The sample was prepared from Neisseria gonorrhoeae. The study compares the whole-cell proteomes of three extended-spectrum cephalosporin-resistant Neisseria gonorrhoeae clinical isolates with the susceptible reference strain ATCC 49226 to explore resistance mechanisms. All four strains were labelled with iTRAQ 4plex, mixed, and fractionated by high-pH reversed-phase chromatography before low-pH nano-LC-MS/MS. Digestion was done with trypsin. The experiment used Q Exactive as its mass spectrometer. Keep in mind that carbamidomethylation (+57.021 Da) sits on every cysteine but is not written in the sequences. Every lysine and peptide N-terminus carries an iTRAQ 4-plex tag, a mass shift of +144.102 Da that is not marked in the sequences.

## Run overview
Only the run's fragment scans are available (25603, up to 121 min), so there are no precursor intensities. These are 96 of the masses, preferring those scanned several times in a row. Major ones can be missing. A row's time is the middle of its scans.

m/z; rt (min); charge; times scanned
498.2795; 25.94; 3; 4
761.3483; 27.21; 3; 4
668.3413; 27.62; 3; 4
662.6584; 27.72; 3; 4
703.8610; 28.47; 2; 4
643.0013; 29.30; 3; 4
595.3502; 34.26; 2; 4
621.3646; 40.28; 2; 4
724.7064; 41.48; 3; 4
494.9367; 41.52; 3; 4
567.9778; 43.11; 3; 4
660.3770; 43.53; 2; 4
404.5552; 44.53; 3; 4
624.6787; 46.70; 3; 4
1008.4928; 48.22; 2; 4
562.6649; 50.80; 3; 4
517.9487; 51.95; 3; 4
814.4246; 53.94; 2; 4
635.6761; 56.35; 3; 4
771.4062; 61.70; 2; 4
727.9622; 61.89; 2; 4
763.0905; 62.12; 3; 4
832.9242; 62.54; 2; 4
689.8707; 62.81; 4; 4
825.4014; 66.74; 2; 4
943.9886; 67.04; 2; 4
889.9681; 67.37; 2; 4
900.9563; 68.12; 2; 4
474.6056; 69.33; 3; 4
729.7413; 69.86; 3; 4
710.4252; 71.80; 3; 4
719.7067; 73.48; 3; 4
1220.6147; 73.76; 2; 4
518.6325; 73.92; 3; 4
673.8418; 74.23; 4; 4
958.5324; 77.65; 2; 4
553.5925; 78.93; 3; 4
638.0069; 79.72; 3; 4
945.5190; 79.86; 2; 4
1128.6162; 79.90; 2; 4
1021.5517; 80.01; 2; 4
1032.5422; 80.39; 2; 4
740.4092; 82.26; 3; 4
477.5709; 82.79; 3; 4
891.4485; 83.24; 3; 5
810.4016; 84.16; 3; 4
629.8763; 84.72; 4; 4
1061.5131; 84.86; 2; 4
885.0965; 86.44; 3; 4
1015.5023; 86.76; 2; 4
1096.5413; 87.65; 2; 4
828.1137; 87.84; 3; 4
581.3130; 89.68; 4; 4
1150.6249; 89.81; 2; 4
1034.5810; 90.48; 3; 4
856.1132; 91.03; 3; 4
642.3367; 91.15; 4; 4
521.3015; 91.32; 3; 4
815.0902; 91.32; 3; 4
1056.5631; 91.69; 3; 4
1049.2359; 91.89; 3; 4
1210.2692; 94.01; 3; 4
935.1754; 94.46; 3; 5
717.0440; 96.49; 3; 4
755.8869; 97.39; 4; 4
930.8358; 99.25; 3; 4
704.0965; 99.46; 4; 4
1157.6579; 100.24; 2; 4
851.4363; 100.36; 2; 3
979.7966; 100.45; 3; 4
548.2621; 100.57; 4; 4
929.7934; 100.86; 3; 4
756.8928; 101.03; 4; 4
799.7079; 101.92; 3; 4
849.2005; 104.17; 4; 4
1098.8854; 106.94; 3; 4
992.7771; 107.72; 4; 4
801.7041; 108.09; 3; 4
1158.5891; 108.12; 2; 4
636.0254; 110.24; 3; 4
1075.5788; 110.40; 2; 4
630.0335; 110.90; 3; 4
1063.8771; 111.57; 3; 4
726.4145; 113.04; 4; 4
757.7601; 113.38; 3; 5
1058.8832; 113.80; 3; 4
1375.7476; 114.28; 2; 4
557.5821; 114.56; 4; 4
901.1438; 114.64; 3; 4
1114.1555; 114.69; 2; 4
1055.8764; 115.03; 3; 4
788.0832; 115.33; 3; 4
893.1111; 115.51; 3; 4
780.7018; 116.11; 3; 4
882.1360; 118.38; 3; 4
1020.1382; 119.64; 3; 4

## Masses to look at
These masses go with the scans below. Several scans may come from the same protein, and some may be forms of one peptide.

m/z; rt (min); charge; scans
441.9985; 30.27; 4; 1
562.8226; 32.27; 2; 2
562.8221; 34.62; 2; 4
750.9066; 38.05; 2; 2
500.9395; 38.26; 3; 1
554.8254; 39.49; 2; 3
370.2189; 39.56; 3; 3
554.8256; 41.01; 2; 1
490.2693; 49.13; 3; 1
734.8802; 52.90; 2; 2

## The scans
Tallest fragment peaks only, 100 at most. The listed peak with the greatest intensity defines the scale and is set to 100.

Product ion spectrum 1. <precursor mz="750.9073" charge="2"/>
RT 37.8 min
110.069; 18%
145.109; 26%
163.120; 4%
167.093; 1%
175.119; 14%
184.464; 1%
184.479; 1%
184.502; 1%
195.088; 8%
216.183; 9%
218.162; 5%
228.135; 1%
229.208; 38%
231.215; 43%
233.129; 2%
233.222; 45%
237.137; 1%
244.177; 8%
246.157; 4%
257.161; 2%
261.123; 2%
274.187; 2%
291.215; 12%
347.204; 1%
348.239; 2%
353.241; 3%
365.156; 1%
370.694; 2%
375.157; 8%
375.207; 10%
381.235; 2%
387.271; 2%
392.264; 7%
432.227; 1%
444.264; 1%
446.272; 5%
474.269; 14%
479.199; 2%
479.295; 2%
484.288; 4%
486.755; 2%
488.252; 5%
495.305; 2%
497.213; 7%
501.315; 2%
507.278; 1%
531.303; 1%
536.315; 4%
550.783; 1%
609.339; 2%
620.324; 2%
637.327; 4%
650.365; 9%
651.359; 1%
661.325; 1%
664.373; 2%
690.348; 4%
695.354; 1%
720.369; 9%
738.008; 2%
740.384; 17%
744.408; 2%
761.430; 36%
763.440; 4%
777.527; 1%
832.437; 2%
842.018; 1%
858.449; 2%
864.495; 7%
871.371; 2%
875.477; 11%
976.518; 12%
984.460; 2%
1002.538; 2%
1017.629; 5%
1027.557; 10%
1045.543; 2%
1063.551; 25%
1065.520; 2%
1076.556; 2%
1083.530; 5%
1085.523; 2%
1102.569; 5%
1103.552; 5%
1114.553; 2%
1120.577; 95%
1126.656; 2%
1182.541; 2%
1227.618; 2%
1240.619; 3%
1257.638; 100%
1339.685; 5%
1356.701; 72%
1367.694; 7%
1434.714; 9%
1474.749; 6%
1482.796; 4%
Sequence: VHGSTNPYNIVR
Estimated probability: 0.99
Fragment ions:
y11+	1257.64
y10+	1120.58
y6+	761.43
cleaved tag	145.11
y9+	1063.55
imm H	110.07
b6+	740.38
y1+	175.12
y8+	976.52
y7+	875.48
a1+	216.18
int(HG)	195.09
b1+	244.18
int(PYNI)	488.25
y10-NH3+	1103.55
y10-H2O+	1102.57
y4-NH3+	484.29
a2+	353.24
y11-NH3+	1240.62
y9-H2O+	1045.54
y7-NH3+	858.45
y11-H2O++	620.32
y3+	387.27
y2-NH3+	257.16
y2+	274.19
y5+	664.37
b6++	370.69
b10+	1227.62
y6-NH3+	744.41
int(PY)	261.12
y4+	501.32
int(PY-CO)	233.13
b9+	1114.55
b2+	381.24
b4-H2O+	507.28
int(NI)	228.14
int(HG-CO)	167.09

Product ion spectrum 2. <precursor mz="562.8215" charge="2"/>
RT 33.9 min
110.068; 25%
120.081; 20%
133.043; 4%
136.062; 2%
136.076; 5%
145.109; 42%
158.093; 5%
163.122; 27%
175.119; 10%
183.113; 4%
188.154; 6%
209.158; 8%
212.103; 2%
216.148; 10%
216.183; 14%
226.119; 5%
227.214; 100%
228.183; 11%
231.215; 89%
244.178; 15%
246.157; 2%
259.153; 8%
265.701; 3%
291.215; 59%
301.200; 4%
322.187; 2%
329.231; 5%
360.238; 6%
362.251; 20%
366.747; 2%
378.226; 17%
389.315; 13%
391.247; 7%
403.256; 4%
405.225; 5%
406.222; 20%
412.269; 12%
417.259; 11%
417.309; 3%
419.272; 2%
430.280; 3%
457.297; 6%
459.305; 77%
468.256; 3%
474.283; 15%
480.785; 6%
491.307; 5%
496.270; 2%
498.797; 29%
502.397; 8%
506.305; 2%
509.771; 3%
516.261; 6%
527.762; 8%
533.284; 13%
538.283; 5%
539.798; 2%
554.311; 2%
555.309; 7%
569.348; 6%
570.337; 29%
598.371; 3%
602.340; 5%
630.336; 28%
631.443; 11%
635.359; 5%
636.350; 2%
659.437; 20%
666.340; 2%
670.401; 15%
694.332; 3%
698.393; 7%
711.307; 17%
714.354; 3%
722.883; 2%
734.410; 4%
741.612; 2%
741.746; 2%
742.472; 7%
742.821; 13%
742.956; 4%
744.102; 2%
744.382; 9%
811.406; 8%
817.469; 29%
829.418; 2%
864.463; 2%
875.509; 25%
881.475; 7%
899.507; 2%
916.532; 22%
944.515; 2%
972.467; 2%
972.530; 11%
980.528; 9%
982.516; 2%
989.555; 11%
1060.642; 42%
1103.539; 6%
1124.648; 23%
Sequence: VFM[Oxidation]QPAK
Estimated probability: 0.99
Fragment ions:
y3+	459.31
y1+	291.22
cleaved tag	145.11
y4-NH3+	570.34
y6-CH4SO+	817.47
y2+	362.25
imm F	120.08
b1+	244.18
y5-CH4SO+	670.40
b3-CH4SO+	474.28
a1+	216.18
y6+	881.48
b2+	391.25
b3+	538.28
b4-CH4SO+	602.34
b4+	666.34
p-NH3++	554.31

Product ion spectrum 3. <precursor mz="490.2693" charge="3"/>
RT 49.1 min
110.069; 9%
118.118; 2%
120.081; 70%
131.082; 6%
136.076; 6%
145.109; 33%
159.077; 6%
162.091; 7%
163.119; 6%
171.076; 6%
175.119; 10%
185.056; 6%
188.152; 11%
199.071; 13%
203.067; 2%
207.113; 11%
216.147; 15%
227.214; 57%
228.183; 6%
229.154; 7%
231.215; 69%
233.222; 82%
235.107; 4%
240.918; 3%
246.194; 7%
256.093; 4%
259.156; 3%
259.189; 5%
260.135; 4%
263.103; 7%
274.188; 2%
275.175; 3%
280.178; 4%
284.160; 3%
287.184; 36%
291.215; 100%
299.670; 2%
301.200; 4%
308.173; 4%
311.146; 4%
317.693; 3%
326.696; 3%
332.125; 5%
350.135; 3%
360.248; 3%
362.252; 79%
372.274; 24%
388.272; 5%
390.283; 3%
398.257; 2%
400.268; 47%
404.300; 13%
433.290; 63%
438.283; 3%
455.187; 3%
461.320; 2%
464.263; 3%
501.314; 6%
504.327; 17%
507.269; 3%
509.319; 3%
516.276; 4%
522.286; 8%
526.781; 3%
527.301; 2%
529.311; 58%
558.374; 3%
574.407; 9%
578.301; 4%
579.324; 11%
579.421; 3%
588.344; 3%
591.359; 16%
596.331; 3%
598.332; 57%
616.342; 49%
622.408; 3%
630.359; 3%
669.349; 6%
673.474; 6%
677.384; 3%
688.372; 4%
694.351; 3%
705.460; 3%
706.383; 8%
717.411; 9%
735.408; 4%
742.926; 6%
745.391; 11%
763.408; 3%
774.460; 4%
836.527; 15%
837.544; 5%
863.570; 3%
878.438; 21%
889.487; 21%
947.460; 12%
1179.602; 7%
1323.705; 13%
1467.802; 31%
Sequence: AALESFDSAAAK
Estimated probability: 0.99
Fragment ions:
y1+	291.22
y2+	362.25
imm F	120.08
y3+	433.29
b4+	529.31
b5-H2O+	598.33
b5+	616.34
b3+	400.27
b2+	287.18
cleaved tag	145.11
a3+	372.27
b7+	878.44
y4+	504.33
y5+	591.36
b1+	216.15
b8-H2O+	947.46
a1+	188.15
int(SF-CO)	207.11
y6+	706.38
int(FD)	263.10
int(DS-H2O)	185.06
a4+	501.31
int(SA)	159.08
int(SA-CO)	131.08
a2+	259.19
int(SFD-H2O)	332.13
int(SF)	235.11
y6-H2O+	688.37
int(SFD)	350.14
b6+	763.41
a5+	588.34
y1-NH3+	274.19
int(DS)	203.07
Probably mixed in: DELKDYIQR (3+, m/z 489.94): y1+ 175.12, y4+ 579.32, y5+ 694.35, b4+ 774.46, b5+ 889.49

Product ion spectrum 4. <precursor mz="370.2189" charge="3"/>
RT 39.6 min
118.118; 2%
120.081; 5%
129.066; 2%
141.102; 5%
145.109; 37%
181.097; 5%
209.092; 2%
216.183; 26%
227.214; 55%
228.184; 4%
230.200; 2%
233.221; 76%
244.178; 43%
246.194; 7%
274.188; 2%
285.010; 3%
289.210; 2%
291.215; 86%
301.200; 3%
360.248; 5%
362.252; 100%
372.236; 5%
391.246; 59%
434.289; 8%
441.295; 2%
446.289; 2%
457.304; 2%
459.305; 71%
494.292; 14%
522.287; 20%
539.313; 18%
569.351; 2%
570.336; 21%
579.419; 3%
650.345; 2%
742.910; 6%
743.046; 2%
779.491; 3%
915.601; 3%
Compared with scan 2, this peptide measures about 15.99 Da lighter. The peaks in common include scan 2's b1+, b2+, y1+, y2+ and y3+. Moved by the same mass: that scan's b3+ to 522.29, b4+ to 650.35.
Sequence: VFMQPAK
Estimated probability: 0.99
Fragment ions:
y2+	362.25
y1+	291.22
y3+	459.31
b2+	391.25
b1+	244.18
cleaved tag	145.11
a1+	216.18
y4-NH3+	570.34
b3+	522.29
a3+	494.29
imm F	120.08
b4+	650.35
y4-H2O+	569.35
y3-H2O+	441.30
y1-NH3+	274.19

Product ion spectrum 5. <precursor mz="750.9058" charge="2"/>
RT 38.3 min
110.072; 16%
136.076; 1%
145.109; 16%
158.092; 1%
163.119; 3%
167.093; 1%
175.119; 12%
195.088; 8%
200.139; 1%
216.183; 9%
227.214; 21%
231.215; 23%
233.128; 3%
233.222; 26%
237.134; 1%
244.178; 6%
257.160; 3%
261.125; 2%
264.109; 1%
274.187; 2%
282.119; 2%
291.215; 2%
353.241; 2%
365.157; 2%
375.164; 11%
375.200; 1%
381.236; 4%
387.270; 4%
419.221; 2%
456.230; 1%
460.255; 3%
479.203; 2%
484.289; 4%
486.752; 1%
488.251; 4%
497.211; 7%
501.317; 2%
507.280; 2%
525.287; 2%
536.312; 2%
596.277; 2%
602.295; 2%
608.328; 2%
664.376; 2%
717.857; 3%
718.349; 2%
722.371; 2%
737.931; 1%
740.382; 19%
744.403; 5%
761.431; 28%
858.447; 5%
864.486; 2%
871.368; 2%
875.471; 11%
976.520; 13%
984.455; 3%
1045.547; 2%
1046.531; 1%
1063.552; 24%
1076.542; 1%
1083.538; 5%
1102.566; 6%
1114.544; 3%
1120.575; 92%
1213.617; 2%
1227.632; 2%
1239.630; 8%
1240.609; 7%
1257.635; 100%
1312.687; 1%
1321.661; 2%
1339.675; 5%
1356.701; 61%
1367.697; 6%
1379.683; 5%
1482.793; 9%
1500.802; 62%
The same precursor as scan 1. Recurring here: scan 1's y4+, y5+, y6+, y7+, y8+, y9+, y10+ and y11+.
Sequence: VHGSTNPYNIVR
Estimated probability: 0.99
Fragment ions:
y11+	1257.64
y10+	1120.58
p+	1500.80
y6+	761.43
y9+	1063.55
b6+	740.38
cleaved tag	145.11
imm H	110.07
y8+	976.52
y1+	175.12
int(NPY)	375.16
y7+	875.47
a1+	216.18
int(HG)	195.09
y11-H2O+	1239.63
y11-NH3+	1240.61
y10-H2O+	1102.57
b1+	244.18
y7-NH3+	858.45
y6-NH3+	744.40
b2+	381.24
y4-NH3+	484.29
int(PYNI)	488.25
y3+	387.27
b9+	1114.54
int(PY-CO)	233.13
y2-NH3+	257.16
int(PY)	261.13
y4+	501.32
b5-H2O+	608.33
a2+	353.24
y5+	664.38
y2+	274.19
b6-H2O+	722.37
y9-H2O+	1045.55
b4+	525.29
b4-H2O+	507.28
b7++	419.22
int(HGS)	282.12
b10+	1227.63
int(HG-CO)	167.09
int(HGS-H2O)	264.11
y1-NH3+	158.09
y9-NH3+	1046.53
imm Y	136.08

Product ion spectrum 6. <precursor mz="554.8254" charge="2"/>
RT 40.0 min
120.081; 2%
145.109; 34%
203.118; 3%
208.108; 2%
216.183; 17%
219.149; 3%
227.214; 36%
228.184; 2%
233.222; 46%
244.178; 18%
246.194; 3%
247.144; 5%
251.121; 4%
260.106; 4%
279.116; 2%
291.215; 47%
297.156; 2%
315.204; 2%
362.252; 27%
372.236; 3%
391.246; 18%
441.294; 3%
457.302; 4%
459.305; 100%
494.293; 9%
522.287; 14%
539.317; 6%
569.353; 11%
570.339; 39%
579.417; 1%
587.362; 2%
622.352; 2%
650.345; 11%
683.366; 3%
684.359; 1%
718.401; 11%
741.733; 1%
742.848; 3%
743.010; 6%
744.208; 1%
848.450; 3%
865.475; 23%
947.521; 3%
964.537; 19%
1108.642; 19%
Same neutral mass as scan 4, at another charge and at about the same time. Recurring here: scan 4's b1+, b2+, b3+, b4+, y1+, y2+ and y3+.
Sequence: VFMQPAK
Estimated probability: 0.99
Fragment ions:
y3+	459.31
y1+	291.22
y4-NH3+	570.34
cleaved tag	145.11
y2+	362.25
y6+	865.48
p+	1108.64
b1+	244.18
b2+	391.25
a1+	216.18
b3+	522.29
y4-H2O+	569.35
b4+	650.35
y5+	718.40
a3+	494.29
int(FM-CO)	251.12
int(MQ)	260.11
y6-NH3+	848.45
y3-H2O+	441.29
imm F	120.08
a4+	622.35
int(FM)	279.12
int(QPA)	297.16
y4+	587.36

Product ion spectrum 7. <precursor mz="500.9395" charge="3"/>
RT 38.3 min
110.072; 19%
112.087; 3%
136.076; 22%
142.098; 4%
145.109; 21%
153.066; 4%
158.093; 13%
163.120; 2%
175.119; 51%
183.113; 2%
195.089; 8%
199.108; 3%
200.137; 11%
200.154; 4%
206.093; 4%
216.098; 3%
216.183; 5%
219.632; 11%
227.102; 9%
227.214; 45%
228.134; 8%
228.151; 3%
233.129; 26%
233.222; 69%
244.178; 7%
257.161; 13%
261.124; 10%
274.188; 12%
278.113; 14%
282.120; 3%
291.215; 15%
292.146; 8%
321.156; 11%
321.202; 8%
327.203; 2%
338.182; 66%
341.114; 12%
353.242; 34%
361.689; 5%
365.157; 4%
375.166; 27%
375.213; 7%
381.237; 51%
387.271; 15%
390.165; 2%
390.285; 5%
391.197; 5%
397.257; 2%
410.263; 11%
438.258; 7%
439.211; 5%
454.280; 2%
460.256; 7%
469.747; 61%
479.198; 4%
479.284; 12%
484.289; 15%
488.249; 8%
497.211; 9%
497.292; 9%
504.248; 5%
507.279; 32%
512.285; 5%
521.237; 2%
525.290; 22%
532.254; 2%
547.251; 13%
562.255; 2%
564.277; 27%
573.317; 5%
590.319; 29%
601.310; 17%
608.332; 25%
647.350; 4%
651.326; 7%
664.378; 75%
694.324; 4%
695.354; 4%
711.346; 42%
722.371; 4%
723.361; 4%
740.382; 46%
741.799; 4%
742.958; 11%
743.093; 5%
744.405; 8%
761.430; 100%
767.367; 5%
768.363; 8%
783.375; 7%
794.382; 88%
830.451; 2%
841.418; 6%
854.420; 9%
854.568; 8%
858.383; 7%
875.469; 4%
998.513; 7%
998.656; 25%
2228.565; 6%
The same neutral mass as scan 5, in a different charge state and at about the same time. The peaks in common include that scan's b4+, b6+, y1+, y2+, y3+, y5+, y6+ and y7+.
Sequence: VHGSTNPYNIVR
Estimated probability: 0.99
Fragment ions:
y6+	761.43
y5+	664.38
y1+	175.12
b2+	381.24
b6+	740.38
a2+	353.24
b4-H2O+	507.28
int(NPY)	375.17
int(PY-CO)	233.13
b5-H2O+	608.33
b4+	525.29
imm Y	136.08
cleaved tag	145.11
imm H	110.07
y4-NH3+	484.29
y3+	387.27
int(YN)	278.11
y2-NH3+	257.16
y1-NH3+	158.09
y2+	274.19
b3++	219.63
a3+	410.26
int(PY)	261.12
a4+	497.29
int(HG)	195.09
int(NI)	228.13
int(PYNI)	488.25
y6-NH3+	744.41
b1+	244.18
b3+	438.26
a1+	216.18
int(YNI)	391.20
b6-H2O++	361.69
y7+	875.47
b6-H2O+	722.37
y5-NH3+	647.35
b6-NH3+	723.36
int(HGS)	282.12
int(TN)	216.10
imm R-NH3	112.09
int(NIV)	327.20

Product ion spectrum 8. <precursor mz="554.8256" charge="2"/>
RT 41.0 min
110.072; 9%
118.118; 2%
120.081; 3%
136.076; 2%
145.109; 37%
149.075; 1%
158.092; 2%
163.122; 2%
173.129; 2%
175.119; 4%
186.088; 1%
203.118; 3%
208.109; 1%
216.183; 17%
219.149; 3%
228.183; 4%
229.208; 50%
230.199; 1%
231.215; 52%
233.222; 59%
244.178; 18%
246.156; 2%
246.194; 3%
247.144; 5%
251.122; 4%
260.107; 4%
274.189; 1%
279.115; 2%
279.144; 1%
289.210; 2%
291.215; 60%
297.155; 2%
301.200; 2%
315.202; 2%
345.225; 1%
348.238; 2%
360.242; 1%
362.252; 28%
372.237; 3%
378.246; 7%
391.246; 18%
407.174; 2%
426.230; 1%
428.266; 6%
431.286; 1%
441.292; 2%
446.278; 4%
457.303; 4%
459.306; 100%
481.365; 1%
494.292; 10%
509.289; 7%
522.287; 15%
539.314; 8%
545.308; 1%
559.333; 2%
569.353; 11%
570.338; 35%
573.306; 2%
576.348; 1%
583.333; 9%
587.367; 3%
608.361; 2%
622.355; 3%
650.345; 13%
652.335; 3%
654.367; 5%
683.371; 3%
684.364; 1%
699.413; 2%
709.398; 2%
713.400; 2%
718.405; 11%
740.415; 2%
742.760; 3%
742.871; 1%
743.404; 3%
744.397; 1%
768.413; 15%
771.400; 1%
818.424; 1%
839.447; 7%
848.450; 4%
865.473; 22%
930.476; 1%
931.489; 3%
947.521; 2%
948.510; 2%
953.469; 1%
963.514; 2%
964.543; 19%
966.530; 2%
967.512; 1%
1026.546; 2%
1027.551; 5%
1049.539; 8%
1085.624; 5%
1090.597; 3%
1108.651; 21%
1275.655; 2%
The same precursor as scan 6. Shared peaks include that scan's b3+, b4+, y1+, y2+, y3+, y4+, y5+ and y6+.
Sequence: VFMQPAK
Estimated probability: 0.99
Fragment ions:
y3+	459.31
y1+	291.22
cleaved tag	145.11
y4-NH3+	570.34
y2+	362.25
y6+	865.47
b2+	391.25
b1+	244.18
a1+	216.18
b3+	522.29
b4+	650.35
y4-H2O+	569.35
y5+	718.41
a3+	494.29
int(MQ)	260.11
int(FM-CO)	251.12
y6-NH3+	848.45
a4+	622.36
y4+	587.37
imm F	120.08
y3-H2O+	441.29
int(QPA)	297.16
int(FMQ)	407.17
int(FM)	279.12
y2-NH3+	345.23
y1-NH3+	274.19

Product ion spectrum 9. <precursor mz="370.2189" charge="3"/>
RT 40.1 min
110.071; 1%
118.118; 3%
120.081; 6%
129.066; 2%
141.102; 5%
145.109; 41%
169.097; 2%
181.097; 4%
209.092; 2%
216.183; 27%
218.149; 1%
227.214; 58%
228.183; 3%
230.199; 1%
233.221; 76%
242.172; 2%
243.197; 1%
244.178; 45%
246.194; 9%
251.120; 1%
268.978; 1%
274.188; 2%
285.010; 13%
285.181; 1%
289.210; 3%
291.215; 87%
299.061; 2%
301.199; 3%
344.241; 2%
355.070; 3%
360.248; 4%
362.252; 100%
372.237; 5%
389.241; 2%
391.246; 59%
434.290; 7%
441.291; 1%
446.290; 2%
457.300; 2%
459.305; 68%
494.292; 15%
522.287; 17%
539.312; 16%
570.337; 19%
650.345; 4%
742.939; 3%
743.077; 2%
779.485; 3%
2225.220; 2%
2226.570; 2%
Same precursor as scan 4. The peaks in common include scan 4's b1+, b2+, b3+, b4+, y1+, y2+ and y3+.
Sequence: VFMQPAK
Estimated probability: 0.99
Fragment ions:
y2+	362.25
y1+	291.22
y3+	459.31
b2+	391.25
b1+	244.18
cleaved tag	145.11
a1+	216.18
y4-NH3+	570.34
b3+	522.29
a3+	494.29
imm F	120.08
int(PA-CO)	141.10
b4+	650.35
y1-NH3+	274.19
y2-H2O+	344.24
int(PA)	169.10
y3-H2O+	441.29

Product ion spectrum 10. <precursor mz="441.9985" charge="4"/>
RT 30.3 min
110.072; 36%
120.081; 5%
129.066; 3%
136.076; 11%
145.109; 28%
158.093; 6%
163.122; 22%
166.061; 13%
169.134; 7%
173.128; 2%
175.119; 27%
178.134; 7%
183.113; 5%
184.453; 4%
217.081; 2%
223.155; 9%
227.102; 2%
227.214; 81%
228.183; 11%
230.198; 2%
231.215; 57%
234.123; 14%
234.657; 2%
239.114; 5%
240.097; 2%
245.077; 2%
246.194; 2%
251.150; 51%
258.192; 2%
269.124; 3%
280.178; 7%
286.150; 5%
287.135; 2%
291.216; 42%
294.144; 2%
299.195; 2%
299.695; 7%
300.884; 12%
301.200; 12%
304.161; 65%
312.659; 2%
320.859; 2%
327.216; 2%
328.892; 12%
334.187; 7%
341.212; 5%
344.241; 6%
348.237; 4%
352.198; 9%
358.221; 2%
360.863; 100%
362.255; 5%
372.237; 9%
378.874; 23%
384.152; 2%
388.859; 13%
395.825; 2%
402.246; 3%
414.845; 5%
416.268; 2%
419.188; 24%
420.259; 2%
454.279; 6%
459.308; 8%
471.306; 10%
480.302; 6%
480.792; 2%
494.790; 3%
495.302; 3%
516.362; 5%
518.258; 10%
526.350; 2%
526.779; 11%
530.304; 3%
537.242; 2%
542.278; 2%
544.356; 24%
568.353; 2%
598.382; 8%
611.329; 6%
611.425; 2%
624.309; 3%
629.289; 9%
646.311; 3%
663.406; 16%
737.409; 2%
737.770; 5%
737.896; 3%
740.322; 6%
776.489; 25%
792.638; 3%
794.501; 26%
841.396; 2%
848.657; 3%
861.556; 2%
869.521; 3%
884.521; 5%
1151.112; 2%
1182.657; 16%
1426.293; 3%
Sequence: unassigned

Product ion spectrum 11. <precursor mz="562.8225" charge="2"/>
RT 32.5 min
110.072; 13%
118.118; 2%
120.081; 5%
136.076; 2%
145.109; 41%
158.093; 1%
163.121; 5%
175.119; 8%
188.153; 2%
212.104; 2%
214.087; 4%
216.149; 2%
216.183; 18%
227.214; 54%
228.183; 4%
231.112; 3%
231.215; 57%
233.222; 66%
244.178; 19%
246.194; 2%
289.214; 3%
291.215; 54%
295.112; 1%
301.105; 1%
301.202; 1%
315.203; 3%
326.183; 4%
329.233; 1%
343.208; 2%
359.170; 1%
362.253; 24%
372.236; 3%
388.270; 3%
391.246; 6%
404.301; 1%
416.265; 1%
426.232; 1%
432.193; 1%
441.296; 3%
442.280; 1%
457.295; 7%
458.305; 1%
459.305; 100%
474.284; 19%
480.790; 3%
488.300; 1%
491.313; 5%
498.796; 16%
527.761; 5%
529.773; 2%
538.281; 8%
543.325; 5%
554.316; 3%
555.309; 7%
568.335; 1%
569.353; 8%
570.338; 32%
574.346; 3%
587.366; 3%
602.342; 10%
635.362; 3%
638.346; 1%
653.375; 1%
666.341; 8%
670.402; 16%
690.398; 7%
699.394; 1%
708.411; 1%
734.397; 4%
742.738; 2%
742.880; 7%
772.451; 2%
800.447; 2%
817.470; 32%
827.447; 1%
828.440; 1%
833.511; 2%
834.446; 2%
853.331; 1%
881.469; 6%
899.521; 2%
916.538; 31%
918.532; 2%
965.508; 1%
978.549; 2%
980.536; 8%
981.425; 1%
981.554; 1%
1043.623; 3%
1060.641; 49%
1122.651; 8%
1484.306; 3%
The same precursor as scan 2. The peaks in common include that scan's b1+, b2+, b3+, b4+, y1+, y2+, y3+ and y6+.
Sequence: VFM[Oxidation]QPAK
Estimated probability: 0.99
Fragment ions:
y3+	459.31
y1+	291.22
cleaved tag	145.11
y6-CH4SO+	817.47
y4-NH3+	570.34
y2+	362.25
b3-CH4SO+	474.28
b1+	244.18
a1+	216.18
y5-CH4SO+	670.40
b4-CH4SO+	602.34
b4+	666.34
y4-H2O+	569.35
b3+	538.28
b2+	391.25
y6+	881.47
imm F	120.08
y5+	734.40
y4+	587.37
p-NH3++	554.32
y3-H2O+	441.30
a4+	638.35
b5-CH4SO+	699.39
y3-NH3+	442.28

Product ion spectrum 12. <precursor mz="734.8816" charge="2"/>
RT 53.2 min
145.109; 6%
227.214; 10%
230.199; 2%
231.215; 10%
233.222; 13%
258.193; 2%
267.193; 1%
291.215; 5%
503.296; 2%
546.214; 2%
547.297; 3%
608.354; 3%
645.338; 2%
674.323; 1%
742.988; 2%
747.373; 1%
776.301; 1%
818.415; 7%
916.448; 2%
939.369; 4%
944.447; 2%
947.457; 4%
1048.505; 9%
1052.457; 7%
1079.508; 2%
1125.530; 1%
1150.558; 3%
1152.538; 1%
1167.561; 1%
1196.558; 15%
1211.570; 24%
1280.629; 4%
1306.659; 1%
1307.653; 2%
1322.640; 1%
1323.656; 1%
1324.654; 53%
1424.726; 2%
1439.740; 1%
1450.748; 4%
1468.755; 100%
Sequence: LYTEAAEYAK and a sodium ion in place of a proton (+21.982 Da), position not fixed by the fragments
Estimated probability: 0.90
Fragment ions:
p+	1468.76
y9+	1211.57
y8+	1048.51
y6+	818.42
cleaved tag	145.11
y1+	291.22
y7+	947.46
b1+	258.19
b7+	944.45
a7+	916.45
a1+	230.20
y5+	747.37

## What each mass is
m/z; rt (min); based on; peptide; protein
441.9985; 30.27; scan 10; no label; -
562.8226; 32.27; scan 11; VFM[Oxidation]QPAK; rpsE
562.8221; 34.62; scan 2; VFM[Oxidation]QPAK; rpsE
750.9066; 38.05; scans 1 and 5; VHGSTNPYNIVR; rpsE
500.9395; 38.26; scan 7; VHGSTNPYNIVR; rpsE
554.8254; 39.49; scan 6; VFMQPAK; rpsE
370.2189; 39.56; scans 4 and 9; VFMQPAK; rpsE
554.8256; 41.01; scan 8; VFMQPAK; rpsE
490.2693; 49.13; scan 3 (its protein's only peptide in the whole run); AALESFDSAAAK; DUF721 domain-containing protein (A0A1D3H5E5) (rests on one peptide)
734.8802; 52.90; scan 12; LYTEAAEYAK with a sodium ion in place of a proton (+21.982 Da) (unlocalised); purC

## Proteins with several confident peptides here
- Scans 1, 2, 4, 5, 6, 7, 8, 9 and 11: 2 peptides of Small ribosomal subunit protein uS5 (rpsE, Q5F5U4). These scans cover residues 96-102 and 129-140 of its 172 residues.